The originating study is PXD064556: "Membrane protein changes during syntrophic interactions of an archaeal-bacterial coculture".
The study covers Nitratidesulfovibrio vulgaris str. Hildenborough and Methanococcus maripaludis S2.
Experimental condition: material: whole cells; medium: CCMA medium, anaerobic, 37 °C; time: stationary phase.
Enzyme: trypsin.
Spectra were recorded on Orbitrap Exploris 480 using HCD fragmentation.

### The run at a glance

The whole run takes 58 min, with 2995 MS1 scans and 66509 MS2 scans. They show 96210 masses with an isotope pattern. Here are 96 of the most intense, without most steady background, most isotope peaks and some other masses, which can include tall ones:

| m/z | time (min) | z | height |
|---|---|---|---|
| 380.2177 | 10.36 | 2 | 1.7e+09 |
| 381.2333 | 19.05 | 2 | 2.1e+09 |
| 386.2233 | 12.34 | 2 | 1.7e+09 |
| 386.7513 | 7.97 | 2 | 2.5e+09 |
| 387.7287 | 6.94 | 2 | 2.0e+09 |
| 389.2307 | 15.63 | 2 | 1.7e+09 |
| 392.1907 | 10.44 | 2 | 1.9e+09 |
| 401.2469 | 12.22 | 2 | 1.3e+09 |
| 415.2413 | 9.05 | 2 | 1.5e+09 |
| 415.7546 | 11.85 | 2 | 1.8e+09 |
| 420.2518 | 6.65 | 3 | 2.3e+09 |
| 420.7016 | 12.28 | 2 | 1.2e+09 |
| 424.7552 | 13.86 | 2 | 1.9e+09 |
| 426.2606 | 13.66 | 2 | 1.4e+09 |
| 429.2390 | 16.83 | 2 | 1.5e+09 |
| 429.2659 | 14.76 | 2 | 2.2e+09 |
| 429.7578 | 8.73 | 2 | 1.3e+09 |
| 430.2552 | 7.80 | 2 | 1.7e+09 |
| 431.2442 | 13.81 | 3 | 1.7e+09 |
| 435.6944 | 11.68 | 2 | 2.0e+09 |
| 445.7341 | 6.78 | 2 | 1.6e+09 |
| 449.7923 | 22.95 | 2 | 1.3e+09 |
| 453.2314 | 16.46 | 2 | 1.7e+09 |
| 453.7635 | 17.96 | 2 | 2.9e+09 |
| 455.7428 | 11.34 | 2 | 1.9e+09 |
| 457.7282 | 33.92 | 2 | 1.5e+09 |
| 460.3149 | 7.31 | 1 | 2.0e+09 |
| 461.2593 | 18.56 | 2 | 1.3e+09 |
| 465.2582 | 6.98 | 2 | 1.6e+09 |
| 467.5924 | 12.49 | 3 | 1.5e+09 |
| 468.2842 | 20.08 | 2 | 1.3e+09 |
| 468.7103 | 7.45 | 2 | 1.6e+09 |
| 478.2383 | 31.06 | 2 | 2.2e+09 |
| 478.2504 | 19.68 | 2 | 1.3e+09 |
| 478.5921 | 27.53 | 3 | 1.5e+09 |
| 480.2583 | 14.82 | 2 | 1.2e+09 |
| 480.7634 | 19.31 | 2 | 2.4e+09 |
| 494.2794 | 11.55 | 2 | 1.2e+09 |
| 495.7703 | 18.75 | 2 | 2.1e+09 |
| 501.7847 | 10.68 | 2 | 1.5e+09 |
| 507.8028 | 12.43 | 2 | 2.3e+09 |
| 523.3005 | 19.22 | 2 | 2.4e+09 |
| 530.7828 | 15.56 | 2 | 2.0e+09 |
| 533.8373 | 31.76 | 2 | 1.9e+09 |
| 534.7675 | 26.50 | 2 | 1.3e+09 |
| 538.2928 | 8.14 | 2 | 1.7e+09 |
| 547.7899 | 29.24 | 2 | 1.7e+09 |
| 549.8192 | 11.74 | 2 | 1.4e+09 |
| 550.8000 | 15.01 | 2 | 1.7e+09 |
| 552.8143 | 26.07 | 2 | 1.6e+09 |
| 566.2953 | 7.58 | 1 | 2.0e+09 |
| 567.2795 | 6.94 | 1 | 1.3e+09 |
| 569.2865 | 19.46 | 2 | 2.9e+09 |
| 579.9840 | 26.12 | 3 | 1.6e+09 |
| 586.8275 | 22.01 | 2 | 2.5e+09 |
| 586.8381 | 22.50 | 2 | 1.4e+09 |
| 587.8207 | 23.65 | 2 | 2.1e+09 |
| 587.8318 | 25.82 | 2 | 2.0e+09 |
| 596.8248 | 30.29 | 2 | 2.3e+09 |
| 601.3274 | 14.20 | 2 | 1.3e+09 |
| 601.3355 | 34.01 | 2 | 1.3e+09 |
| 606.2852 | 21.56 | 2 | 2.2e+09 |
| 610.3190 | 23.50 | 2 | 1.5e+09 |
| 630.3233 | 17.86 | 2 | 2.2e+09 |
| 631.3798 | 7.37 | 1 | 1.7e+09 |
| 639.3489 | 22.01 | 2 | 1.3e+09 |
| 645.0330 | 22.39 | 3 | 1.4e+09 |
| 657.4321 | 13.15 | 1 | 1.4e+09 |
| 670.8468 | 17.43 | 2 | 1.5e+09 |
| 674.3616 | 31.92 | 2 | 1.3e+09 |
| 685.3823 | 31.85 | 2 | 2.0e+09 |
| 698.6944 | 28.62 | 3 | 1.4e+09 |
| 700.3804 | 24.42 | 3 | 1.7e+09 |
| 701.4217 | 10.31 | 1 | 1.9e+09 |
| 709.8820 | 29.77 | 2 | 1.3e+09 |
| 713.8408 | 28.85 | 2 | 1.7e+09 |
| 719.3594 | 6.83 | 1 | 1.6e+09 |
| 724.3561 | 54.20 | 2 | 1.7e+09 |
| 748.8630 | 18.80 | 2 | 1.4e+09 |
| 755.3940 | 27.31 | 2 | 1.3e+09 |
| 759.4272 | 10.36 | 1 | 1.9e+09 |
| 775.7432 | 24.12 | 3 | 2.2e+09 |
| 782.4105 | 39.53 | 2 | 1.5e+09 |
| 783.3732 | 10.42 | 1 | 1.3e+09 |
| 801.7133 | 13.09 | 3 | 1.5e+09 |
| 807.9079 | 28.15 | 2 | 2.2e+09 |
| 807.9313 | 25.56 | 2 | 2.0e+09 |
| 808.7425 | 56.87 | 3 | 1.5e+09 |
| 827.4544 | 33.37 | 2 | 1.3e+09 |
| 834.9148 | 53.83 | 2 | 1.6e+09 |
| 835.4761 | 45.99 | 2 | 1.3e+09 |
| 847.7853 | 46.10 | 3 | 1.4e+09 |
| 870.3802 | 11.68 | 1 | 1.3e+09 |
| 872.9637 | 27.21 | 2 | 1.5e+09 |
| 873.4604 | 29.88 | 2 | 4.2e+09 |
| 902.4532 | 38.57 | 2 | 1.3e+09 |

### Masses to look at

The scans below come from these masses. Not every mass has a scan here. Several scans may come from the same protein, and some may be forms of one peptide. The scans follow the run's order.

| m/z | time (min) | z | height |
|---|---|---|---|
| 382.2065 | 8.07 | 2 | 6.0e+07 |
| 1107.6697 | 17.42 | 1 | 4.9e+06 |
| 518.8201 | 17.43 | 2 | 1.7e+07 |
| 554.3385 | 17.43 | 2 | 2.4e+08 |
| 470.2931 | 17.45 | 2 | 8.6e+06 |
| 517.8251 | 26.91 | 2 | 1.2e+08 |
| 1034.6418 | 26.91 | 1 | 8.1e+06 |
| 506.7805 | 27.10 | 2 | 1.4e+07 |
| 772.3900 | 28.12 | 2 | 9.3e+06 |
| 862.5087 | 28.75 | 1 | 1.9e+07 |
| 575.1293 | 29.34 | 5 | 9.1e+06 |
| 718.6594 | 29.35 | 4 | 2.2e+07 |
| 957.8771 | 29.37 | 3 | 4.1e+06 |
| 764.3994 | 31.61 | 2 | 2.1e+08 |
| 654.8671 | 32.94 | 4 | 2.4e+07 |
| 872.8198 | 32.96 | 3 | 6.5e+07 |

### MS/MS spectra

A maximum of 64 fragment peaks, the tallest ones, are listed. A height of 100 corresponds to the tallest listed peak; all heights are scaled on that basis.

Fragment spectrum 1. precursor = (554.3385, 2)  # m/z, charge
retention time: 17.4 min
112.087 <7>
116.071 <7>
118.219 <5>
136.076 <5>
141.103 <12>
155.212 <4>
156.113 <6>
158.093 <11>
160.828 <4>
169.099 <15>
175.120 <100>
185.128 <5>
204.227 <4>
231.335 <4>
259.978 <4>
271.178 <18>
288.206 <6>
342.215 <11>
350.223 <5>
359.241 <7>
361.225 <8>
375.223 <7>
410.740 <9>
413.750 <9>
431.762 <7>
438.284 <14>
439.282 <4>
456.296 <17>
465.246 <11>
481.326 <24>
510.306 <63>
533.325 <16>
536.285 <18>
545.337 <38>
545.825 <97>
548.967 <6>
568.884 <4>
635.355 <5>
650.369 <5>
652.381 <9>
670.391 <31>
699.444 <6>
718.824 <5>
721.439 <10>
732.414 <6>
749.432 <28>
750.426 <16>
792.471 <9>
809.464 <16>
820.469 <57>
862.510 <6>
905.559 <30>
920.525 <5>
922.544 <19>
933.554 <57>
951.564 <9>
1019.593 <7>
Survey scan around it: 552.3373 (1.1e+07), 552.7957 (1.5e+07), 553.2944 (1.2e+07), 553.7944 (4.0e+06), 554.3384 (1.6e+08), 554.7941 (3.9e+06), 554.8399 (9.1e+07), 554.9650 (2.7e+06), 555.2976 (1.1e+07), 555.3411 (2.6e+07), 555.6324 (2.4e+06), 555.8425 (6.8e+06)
Candidate sequences: {"APLRDPVALR": "99%"}
Protein: Ferrous iron transport protein A, putative (DVU_2572, Q728N1, Nitratidesulfovibrio vulgaris)
Fragment matches: 112.087 immonium R-NH3, 141.103 a_2, 158.093 y_1-NH3, 169.099 b_2, 175.120 y_1, 185.128 internal AL, 271.178 y_2-NH3, 288.206 y_2, 342.215 y_3-NH3, 359.241 y_3, 375.223 b_7 2+, 410.740 b_8 2+, 413.750 y_7 2+, 438.284 b_4, 510.306 y_9-NH3 2+, 536.285 b_5-NH3, 545.337 parent-H2O 2+, 545.825 parent-NH3 2+, 650.369 b_6, 652.381 y_6-H2O, 670.391 y_6, 721.439 a_7, 732.414 b_7-NH3, 749.432 b_7, 792.471 a_8, 809.464 y_7-NH3, 820.469 b_8, 905.559 a_9, 922.544 y_8-NH3, 933.554 b_9, 1019.593 y_9-NH3

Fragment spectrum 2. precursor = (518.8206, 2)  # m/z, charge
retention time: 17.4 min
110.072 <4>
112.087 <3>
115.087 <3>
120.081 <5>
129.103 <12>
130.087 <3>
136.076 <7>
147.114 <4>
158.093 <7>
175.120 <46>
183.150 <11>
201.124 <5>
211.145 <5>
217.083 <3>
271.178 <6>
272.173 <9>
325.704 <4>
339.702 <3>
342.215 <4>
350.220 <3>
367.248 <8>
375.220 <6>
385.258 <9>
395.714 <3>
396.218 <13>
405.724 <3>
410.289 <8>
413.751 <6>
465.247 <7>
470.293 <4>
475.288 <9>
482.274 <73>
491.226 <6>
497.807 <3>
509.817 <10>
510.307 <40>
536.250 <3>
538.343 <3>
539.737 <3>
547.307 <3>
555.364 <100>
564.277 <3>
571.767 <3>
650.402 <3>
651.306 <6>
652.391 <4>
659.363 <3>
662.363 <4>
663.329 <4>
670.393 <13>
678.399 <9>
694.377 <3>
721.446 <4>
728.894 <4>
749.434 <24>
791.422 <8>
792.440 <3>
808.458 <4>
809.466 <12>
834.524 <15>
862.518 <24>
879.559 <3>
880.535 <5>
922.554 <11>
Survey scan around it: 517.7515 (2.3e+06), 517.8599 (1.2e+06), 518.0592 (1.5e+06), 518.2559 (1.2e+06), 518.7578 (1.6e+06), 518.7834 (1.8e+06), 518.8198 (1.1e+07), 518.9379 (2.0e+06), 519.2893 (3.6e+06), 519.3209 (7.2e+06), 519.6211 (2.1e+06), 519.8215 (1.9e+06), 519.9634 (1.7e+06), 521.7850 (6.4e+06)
Relative to scan 1, the neutral mass is about 71.04 Da lighter. The two peak together, so the shorter may have broken off the longer in the ion source. The peaks in common include that scan's y_1, y_6 and y_7 2+. Moved by the same mass, divided by the ion's charge: that scan's b_4 to 367.248 (b_3 here), b_7 to 678.399 (b_6 here), b_7 2+ to 339.702 (b_6 2+ here), b_8 to 749.434 (b_7 here), b_8 2+ to 375.220 (b_7 2+ here).
Candidate sequences: {"PLRDPVALR": "99%"}
Protein: Ferrous iron transport protein A, putative (DVU_2572, Q728N1, Nitratidesulfovibrio vulgaris)
Fragment matches: 112.087 immonium R-NH3, 158.093 y_1-NH3, 175.120 y_1, 183.150 a_2, 211.145 b_2, 271.178 y_2-NH3, 339.702 b_6 2+, 342.215 y_3-NH3, 350.220 b_3-NH3, 367.248 b_3, 375.220 b_7 2+, 413.751 y_7 2+, 465.247 b_4-NH3, 470.293 y_8 2+, 482.274 b_4, 509.817 parent-H2O 2+, 510.307 parent-NH3 2+, 538.343 y_5-NH3, 555.364 y_5, 650.402 a_6, 670.393 y_6, 678.399 b_6, 749.434 b_7, 809.466 y_7-NH3, 834.524 a_8, 862.518 b_8, 922.554 y_8-NH3

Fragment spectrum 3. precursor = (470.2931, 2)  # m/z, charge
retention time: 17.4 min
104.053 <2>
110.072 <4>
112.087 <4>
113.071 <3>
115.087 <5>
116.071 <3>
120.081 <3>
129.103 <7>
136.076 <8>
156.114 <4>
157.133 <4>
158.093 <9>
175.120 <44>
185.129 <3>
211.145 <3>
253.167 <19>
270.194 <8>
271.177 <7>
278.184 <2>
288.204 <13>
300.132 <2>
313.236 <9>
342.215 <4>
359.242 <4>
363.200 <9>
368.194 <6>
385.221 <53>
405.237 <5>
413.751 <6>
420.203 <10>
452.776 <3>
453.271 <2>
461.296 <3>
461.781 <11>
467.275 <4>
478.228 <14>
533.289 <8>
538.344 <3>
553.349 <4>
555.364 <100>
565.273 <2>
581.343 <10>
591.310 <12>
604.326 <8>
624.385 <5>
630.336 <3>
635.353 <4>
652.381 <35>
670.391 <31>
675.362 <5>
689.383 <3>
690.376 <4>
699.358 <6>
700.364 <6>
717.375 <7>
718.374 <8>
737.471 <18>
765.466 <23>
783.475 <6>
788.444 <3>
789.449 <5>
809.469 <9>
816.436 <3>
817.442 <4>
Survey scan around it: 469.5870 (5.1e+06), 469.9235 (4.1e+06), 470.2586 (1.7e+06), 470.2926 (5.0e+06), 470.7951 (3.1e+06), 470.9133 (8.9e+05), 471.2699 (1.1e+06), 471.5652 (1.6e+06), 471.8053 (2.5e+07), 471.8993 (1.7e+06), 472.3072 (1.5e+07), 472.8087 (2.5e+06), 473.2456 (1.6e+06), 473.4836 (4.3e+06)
Relative to scan 2, this peptide measures about 97.06 Da lighter. The two peak together, so the shorter may have broken off the longer in the ion source. The peaks in common include scan 2's y_1, y_5, y_6 and y_7 2+. Moved by the same mass: that scan's b_3 to 270.194 (b_2 here), b_4 to 385.221 (b_3 here), b_6 to 581.343 (b_5 here), b_7 to 652.381 (b_6 here), b_8 to 765.466 (b_7 here).
Candidate sequences: {"LRDPVALR": "99%"}
Protein: Ferrous iron transport protein A, putative (DVU_2572, Q728N1, Nitratidesulfovibrio vulgaris)
Fragment matches: 112.087 immonium R-NH3, 157.133 internal AL-CO, 158.093 y_1-NH3, 175.120 y_1, 185.129 internal AL, 253.167 b_2-NH3, 270.194 b_2, 271.177 y_2-NH3, 278.184 y_5 2+, 288.204 y_2, 342.215 y_3-NH3, 359.242 y_3, 368.194 b_3-NH3, 385.221 b_3, 405.237 y_7-NH3 2+, 413.751 y_7 2+, 461.781 parent-NH3 2+, 553.349 a_5, 555.364 y_5, 581.343 b_5, 624.385 a_6, 635.353 b_6-NH3, 652.381 b_6, 670.391 y_6, 737.471 a_7, 765.466 b_7, 809.469 y_7-NH3

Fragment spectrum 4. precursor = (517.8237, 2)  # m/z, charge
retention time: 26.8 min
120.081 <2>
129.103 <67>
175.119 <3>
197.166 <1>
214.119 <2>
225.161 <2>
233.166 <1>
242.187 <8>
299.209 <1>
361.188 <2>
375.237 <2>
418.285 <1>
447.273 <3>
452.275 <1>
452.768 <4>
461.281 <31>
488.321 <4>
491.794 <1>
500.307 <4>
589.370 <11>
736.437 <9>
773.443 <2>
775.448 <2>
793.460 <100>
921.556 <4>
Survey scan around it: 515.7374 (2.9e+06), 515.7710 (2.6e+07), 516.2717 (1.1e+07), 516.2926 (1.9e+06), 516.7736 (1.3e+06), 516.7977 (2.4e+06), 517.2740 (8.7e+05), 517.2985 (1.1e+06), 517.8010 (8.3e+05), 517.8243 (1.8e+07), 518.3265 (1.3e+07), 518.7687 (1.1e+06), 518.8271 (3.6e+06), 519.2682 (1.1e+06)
Candidate sequences: {"LKGFTLSLR": "99%"}
Protein: Ferrous iron transport protein A, putative (DVU_2572, Q728N1, Nitratidesulfovibrio vulgaris)
Fragment matches: 120.081 immonium F, 175.119 y_1, 225.161 b_2-NH3, 242.187 b_2, 299.209 b_3, 375.237 y_3, 452.275 y_8-H2O 2+, 452.768 y_8-NH3 2+, 461.281 y_8 2+, 488.321 y_4, 589.370 y_5, 736.437 y_6, 775.448 y_7-H2O, 793.460 y_7, 921.556 y_8

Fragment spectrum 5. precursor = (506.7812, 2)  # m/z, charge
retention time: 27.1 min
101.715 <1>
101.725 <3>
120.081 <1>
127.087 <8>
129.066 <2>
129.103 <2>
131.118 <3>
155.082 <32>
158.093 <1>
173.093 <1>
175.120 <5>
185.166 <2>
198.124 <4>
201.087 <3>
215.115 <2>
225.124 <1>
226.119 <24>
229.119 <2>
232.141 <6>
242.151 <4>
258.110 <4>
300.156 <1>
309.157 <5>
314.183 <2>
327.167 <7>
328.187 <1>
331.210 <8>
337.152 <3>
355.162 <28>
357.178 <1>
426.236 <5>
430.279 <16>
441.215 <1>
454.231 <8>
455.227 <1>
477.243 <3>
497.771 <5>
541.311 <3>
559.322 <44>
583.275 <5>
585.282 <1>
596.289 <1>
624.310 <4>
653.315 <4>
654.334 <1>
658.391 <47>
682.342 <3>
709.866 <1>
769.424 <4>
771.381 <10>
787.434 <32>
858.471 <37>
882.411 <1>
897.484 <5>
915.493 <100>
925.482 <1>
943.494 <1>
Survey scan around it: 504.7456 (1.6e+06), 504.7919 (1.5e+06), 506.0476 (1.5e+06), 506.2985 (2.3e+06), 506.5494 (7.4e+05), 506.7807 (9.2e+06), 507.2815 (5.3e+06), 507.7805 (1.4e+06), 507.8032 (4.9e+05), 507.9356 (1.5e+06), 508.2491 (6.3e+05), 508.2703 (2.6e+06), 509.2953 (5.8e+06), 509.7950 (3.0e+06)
Candidate sequences: {"PGAEVEVVGR": "99%"}
Protein: Ferrous iron transport protein A, putative (DVU_2572, Q728N1, Nitratidesulfovibrio vulgaris)
Fragment matches: 127.087 a_2, 129.066 internal GA, 155.082 b_2, 158.093 y_1-NH3, 173.093 internal AE-CO, 175.120 y_1, 198.124 a_3, 201.087 internal AE, 215.115 y_2-NH3, 226.119 b_3, 229.119 internal EV, 232.141 y_2, 258.110 internal GAE, 300.156 internal AEV, 314.183 y_3-NH3, 327.167 a_4, 328.187 internal VEV, 331.210 y_3, 337.152 b_4-H2O, 355.162 b_4, 357.178 internal GAEV, 426.236 a_5, 430.279 y_4, 454.231 b_5, 497.771 parent-H2O 2+, 541.311 y_5-H2O, 559.322 y_5, 583.275 b_6, 658.391 y_6, 682.342 b_7, 769.424 y_7-H2O, 787.434 y_7, 858.471 y_8, 897.484 y_9-H2O, 915.493 y_9

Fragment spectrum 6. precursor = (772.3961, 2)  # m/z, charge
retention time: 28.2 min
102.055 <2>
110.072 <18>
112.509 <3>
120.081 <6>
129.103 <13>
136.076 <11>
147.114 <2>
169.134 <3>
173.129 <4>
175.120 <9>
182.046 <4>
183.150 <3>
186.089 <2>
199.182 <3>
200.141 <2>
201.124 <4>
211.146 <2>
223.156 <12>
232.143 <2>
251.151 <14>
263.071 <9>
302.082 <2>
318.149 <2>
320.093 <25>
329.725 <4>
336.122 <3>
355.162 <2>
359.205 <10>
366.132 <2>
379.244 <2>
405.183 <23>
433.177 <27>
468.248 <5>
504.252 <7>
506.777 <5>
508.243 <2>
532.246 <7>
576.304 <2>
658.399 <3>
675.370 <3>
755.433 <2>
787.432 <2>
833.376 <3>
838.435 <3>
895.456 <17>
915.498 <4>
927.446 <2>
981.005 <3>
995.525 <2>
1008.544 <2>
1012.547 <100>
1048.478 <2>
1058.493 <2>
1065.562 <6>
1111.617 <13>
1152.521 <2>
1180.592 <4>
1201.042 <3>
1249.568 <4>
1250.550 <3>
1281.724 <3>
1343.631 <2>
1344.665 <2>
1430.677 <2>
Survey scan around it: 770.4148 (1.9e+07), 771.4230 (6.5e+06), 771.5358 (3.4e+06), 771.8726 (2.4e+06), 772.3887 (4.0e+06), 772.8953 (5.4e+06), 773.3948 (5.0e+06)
Compared with scan 5, the neutral mass is about 531.23 Da heavier. Shared peaks include scan 5's y_1, y_2, y_7 and y_9.
Candidate sequences: {"DM[Oxidation]GLVPGAEVEVVGR": "99%"}
Protein: Ferrous iron transport protein A, putative (DVU_2572, Q728N1, Nitratidesulfovibrio vulgaris)
Fragment matches: 102.055 immonium E, 175.120 y_1, 232.143 y_2, 263.071 b_2, 302.082 b_3-H2O, 318.149 internal M[Oxidation]GL, 320.093 b_3, 355.162 internal PGAE, 405.183 a_4, 433.177 b_4, 468.248 b_5-CH4SO, 504.252 a_5, 506.777 y_10 2+, 532.246 b_5, 787.432 y_7, 915.498 y_9, 995.525 y_10-NH3, 1012.547 y_10, 1111.617 y_11, 1281.724 y_13

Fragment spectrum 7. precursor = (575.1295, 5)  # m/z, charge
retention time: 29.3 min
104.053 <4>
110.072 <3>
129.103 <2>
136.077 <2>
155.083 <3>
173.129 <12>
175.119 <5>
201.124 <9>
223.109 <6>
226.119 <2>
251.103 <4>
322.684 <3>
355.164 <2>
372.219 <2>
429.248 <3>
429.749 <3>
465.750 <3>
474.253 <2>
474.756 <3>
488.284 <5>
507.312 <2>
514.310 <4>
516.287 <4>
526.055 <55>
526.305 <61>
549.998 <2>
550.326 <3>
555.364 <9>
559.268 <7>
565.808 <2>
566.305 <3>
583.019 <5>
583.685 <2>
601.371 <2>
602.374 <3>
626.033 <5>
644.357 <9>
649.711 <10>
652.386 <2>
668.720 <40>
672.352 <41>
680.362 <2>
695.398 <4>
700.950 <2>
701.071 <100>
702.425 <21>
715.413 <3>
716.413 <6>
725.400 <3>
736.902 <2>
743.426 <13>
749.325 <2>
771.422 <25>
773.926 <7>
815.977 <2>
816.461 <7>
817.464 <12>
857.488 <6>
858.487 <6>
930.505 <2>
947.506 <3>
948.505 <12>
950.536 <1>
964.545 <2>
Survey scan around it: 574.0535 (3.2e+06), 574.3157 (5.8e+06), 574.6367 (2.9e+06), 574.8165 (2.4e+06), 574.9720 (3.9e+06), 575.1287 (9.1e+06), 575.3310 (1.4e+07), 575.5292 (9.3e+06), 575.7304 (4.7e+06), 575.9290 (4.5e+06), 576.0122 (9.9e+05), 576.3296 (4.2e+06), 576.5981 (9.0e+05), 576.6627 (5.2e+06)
Candidate sequences: {"VRDMGLVPGAEVEVVGRAPLRDPVALR": "90%"}
Protein: Ferrous iron transport protein A, putative (DVU_2572, Q728N1, Nitratidesulfovibrio vulgaris)
Fragment matches: 104.053 immonium M, 155.083 internal PG, 175.119 y_1, 226.119 internal PGA, 355.164 internal PGAE, 549.998 y_15 3+, 555.364 y_5, 559.268 b_5, 583.019 y_16 3+, 626.033 y_17 3+, 644.357 a_6, 649.711 y_18 3+, 652.386 y_6-H2O, 668.720 y_19 3+, 672.352 b_6, 701.071 y_20 3+, 743.426 a_7, 771.422 b_7, 815.977 y_15-NH3 2+
Apparently also in the isolation window: SLMTNIELAR/2 at m/z 574.31, with 201.124 b_2, 488.284 y_4, 601.371 y_5, 715.413 y_6, 816.461 y_7, 947.506 y_8

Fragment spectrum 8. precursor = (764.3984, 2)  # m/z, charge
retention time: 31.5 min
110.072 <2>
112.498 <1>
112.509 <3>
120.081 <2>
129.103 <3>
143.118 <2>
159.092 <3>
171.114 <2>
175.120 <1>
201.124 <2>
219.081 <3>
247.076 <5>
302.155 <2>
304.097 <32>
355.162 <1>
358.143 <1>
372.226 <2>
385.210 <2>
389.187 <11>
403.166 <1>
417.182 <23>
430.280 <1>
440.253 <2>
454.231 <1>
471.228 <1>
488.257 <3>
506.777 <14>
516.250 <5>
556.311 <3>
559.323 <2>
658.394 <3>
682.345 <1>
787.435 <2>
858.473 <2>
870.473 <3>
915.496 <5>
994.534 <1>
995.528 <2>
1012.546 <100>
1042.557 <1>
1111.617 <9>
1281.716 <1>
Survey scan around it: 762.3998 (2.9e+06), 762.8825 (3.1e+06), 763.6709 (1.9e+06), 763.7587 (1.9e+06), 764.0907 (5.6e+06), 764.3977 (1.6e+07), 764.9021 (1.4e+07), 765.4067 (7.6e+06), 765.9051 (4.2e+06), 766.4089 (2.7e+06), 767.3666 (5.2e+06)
Relative to scan 6, the neutral mass is about 16.00 Da lighter. Shared peaks include that scan's y_1, y_7, y_9, y_10, y_10 2+, y_11 and y_13. Moved by the same mass: scan 6's b_2 to 247.076, b_3 to 304.097, b_4 to 417.182, b_5 to 516.250.
Candidate sequences: {"DMGLVPGAEVEVVGR": "99%"}
Protein: Ferrous iron transport protein A, putative (DVU_2572, Q728N1, Nitratidesulfovibrio vulgaris)
Fragment matches: 143.118 internal GL-CO, 171.114 internal GL, 175.120 y_1, 219.081 a_2, 247.076 b_2, 302.155 internal MGL, 304.097 b_3, 355.162 internal PGAE, 385.210 internal EVVG, 389.187 a_4, 417.182 b_4, 430.280 y_4, 454.231 internal PGAEV, 488.257 a_5, 506.777 y_10 2+, 516.250 b_5, 556.311 y_11 2+, 559.323 y_5, 658.394 y_6, 787.435 y_7, 858.473 y_8, 915.496 y_9, 994.534 y_10-H2O, 995.528 y_10-NH3, 1012.546 y_10, 1111.617 y_11, 1281.716 y_13

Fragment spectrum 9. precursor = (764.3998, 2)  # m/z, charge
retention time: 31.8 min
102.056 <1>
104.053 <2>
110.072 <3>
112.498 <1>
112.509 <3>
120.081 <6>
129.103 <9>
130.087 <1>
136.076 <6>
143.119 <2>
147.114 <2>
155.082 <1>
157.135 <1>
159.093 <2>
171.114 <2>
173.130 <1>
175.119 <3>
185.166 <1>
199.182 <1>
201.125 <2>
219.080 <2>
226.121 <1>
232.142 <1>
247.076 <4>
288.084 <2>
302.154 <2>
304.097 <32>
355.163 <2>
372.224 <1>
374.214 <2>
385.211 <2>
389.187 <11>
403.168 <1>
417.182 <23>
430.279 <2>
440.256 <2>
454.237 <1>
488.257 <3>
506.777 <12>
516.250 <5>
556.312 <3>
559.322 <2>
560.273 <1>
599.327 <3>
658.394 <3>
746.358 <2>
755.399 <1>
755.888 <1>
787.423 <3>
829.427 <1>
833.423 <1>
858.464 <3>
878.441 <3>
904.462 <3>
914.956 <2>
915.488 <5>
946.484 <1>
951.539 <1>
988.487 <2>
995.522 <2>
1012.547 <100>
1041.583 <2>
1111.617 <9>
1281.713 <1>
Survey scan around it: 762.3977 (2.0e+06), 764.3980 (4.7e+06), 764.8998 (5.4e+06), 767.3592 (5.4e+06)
The same precursor as scan 8 and at about the same time. Recurring here: that scan's y_6, y_8, y_9, y_10, y_10 2+, y_11, y_11 2+ and y_13.
Candidate sequences: {"DMGLVPGAEVEVVGR": "99%"}
Protein: Ferrous iron transport protein A, putative (DVU_2572, Q728N1, Nitratidesulfovibrio vulgaris)
Fragment matches: 102.056 immonium E, 104.053 immonium M, 143.119 internal GL-CO, 155.082 internal PG, 171.114 internal GL, 175.119 y_1, 219.080 a_2, 226.121 internal PGA, 232.142 y_2, 247.076 b_2, 302.154 internal MGL, 304.097 b_3, 355.163 internal PGAE, 385.211 y_7-H2O 2+, 389.187 a_4, 417.182 b_4, 430.279 y_4, 488.257 a_5, 506.777 y_10 2+, 516.250 b_5, 556.312 y_11 2+, 559.322 y_5, 658.394 y_6, 755.399 parent-H2O 2+, 755.888 parent-NH3 2+, 858.464 y_8, 915.488 y_9, 995.522 y_10-NH3, 1012.547 y_10, 1111.617 y_11, 1281.713 y_13

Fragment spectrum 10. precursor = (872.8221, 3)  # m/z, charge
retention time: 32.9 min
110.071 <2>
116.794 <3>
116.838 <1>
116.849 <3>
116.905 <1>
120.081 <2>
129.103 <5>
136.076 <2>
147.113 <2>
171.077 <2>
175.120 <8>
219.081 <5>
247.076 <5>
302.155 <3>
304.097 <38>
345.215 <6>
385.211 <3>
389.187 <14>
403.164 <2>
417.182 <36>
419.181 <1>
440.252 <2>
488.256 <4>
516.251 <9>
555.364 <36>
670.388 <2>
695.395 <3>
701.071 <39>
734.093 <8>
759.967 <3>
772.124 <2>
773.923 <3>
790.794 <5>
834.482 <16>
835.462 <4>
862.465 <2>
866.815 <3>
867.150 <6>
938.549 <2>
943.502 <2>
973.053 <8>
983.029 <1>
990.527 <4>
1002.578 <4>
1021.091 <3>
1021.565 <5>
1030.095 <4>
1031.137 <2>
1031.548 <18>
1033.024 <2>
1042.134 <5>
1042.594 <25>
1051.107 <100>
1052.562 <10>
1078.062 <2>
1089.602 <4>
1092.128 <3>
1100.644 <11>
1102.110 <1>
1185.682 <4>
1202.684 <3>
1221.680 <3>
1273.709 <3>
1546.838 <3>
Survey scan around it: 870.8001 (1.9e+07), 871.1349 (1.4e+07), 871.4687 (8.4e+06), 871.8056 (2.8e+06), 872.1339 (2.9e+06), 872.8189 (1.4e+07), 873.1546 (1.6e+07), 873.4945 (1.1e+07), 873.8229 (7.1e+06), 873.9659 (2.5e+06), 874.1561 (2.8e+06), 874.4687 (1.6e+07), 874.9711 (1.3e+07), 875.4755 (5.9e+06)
Relative to scan 7, the neutral mass is about 255.17 Da lighter. The peaks in common include scan 7's y_1 and y_5. Shifted by that mass: that scan's b_5 to 304.097 (b_3 here), b_6 to 417.182 (b_4 here), b_7 to 516.251 (b_5 here).
Candidate sequences: {"DMGLVPGAEVEVVGRAPLRDPVALR": "90%"}
Protein: Ferrous iron transport protein A, putative (DVU_2572, Q728N1, Nitratidesulfovibrio vulgaris)
Fragment matches: 175.120 y_1, 219.081 a_2, 247.076 b_2, 302.155 internal MGL, 304.097 b_3, 385.211 internal EVVG, 389.187 a_4, 417.182 b_4, 488.256 a_5, 516.251 b_5, 555.364 y_5, 670.388 y_6, 759.967 y_14 2+, 790.794 y_23 3+, 866.815 parent-H2O 3+, 867.150 parent-NH3 3+, 938.549 y_17 2+, 1002.578 y_19 2+, 1031.548 b_20 2+, 1042.594 y_20-NH3 2+, 1051.107 y_20 2+, 1092.128 y_21-NH3 2+, 1100.644 y_21 2+, 1185.682 y_23 2+, 1221.680 b_24 2+

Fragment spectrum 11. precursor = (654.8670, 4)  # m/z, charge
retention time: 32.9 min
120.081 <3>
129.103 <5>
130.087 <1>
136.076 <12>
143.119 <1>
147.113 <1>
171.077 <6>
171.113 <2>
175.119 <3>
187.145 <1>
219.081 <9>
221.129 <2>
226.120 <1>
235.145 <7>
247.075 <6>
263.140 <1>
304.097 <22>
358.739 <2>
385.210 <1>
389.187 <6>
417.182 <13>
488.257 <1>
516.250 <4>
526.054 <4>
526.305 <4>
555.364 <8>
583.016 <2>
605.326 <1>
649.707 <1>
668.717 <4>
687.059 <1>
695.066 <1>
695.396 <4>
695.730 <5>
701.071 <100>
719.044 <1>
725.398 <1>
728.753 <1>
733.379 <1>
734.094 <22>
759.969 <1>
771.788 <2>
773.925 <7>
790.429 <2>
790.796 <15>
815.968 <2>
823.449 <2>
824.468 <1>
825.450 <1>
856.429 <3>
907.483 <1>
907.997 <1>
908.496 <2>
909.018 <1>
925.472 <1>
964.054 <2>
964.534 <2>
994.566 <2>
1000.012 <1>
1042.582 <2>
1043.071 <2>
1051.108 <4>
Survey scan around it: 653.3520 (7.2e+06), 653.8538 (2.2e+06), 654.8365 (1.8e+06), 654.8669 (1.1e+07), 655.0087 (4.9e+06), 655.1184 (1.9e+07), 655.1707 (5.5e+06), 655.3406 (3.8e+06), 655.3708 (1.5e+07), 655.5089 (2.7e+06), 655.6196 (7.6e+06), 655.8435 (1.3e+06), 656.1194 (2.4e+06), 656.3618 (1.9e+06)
The same neutral mass as scan 10, at another charge and at about the same time. Recurring here: scan 10's b_3, b_4, b_5, y_1, y_5, y_14 2+, y_20 2+ and y_23 3+.
Candidate sequences: {"DMGLVPGAEVEVVGRAPLRDPVALR": "90%"}
Protein: Ferrous iron transport protein A, putative (DVU_2572, Q728N1, Nitratidesulfovibrio vulgaris)
Fragment matches: 143.119 internal GL-CO, 171.113 internal GL, 175.119 y_1, 219.081 a_2, 226.120 internal PGA, 247.075 b_2, 304.097 b_3, 385.210 internal EVVG, 389.187 a_4, 417.182 b_4, 488.257 a_5, 516.250 b_5, 555.364 y_5, 583.016 y_16 3+, 649.707 y_18 3+, 668.717 y_19 3+, 701.071 y_20 3+, 734.094 y_21 3+, 759.969 y_14 2+, 771.788 y_22 3+, 790.796 y_23 3+, 815.968 y_15-NH3 2+, 1042.582 y_20-NH3 2+, 1051.108 y_20 2+

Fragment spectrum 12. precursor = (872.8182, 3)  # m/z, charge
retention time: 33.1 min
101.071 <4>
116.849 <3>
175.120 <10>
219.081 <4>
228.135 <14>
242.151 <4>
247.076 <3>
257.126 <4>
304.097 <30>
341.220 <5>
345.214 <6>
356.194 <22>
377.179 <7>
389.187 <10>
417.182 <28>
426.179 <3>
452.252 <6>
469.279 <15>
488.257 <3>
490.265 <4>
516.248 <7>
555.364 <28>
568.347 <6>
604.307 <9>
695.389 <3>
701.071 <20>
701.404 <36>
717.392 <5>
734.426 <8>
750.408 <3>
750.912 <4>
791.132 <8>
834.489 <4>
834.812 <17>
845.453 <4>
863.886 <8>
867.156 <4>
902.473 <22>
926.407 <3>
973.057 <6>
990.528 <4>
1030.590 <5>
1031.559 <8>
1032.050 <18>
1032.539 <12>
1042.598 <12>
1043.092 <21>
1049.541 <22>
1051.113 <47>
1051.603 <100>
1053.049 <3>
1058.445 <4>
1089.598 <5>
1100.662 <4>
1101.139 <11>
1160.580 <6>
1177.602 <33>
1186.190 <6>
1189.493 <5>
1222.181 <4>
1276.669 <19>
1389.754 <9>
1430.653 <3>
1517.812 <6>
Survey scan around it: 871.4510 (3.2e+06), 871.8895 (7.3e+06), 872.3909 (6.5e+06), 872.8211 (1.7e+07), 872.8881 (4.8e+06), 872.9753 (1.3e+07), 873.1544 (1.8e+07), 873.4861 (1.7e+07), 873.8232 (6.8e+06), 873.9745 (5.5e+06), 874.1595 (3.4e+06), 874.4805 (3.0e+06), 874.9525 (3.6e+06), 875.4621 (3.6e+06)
Same neutral mass as scan 11, at another charge and at about the same time. Shared peaks include scan 11's b_2, b_3, b_4, b_5, y_1, y_5 and y_20 2+.
Candidate sequences: {"DMGLVPGAEVEVVGRAPLRDPVALR": "90%"}
Protein: Ferrous iron transport protein A, putative (DVU_2572, Q728N1, Nitratidesulfovibrio vulgaris)
Fragment matches: 175.120 y_1, 219.081 a_2, 247.076 b_2, 304.097 b_3, 389.187 a_4, 417.182 b_4, 488.257 a_5, 516.248 b_5, 555.364 y_5, 1042.598 y_20-NH3 2+, 1043.092 y_20-NH3 2+ isotope, 1051.113 y_20 2+
Apparently also in the isolation window: VQQLVQFGQINLSDR/2 at m/z 872.98, with 228.135 b_2, 356.194 b_3, 377.179 y_3, 469.279 b_4, 490.265 y_4, 568.347 b_5, 604.307 y_5, 717.392 y_6, 845.453 y_7, 902.473 y_8, 1049.541 y_9, 1177.602 y_10, 1276.669 y_11, 1389.754 y_12, 1517.812 y_13

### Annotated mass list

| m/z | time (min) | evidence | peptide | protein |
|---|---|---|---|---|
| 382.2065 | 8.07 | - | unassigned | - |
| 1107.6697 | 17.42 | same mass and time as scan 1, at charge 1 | APLRDPVALR | Ferrous iron transport protein A, putative (Q728N1) |
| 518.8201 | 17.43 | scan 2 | PLRDPVALR | Ferrous iron transport protein A, putative (Q728N1) |
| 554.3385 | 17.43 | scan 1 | APLRDPVALR | Ferrous iron transport protein A, putative (Q728N1) |
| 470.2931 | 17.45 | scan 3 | LRDPVALR | Ferrous iron transport protein A, putative (Q728N1) |
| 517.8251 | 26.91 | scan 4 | LKGFTLSLR | Ferrous iron transport protein A, putative (Q728N1) |
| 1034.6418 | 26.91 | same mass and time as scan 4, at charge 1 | LKGFTLSLR | Ferrous iron transport protein A, putative (Q728N1) |
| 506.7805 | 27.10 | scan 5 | PGAEVEVVGR | Ferrous iron transport protein A, putative (Q728N1) |
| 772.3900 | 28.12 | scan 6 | DM[Oxidation]GLVPGAEVEVVGR | Ferrous iron transport protein A, putative (Q728N1) |
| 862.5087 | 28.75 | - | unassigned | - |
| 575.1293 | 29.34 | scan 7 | VRDMGLVPGAEVEVVGRAPLRDPVALR | Ferrous iron transport protein A, putative (Q728N1) |
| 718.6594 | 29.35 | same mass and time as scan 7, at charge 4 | VRDMGLVPGAEVEVVGRAPLRDPVALR | Ferrous iron transport protein A, putative (Q728N1) |
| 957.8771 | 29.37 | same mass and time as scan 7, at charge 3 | VRDMGLVPGAEVEVVGRAPLRDPVALR | Ferrous iron transport protein A, putative (Q728N1) |
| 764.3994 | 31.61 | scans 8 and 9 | DMGLVPGAEVEVVGR | Ferrous iron transport protein A, putative (Q728N1) |
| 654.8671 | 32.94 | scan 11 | DMGLVPGAEVEVVGRAPLRDPVALR | Ferrous iron transport protein A, putative (Q728N1) |
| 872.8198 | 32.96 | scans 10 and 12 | DMGLVPGAEVEVVGRAPLRDPVALR | Ferrous iron transport protein A, putative (Q728N1) |

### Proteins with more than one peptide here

- Scans 1, 2, 3, 4, 5, 6, 7, 8, 9, 10, 11 and 12: 8 peptides of Ferrous iron transport protein A, putative (DVU_2572, Q728N1, Nitratidesulfovibrio vulgaris). These scans cover residues 31-66 of its 86 residues.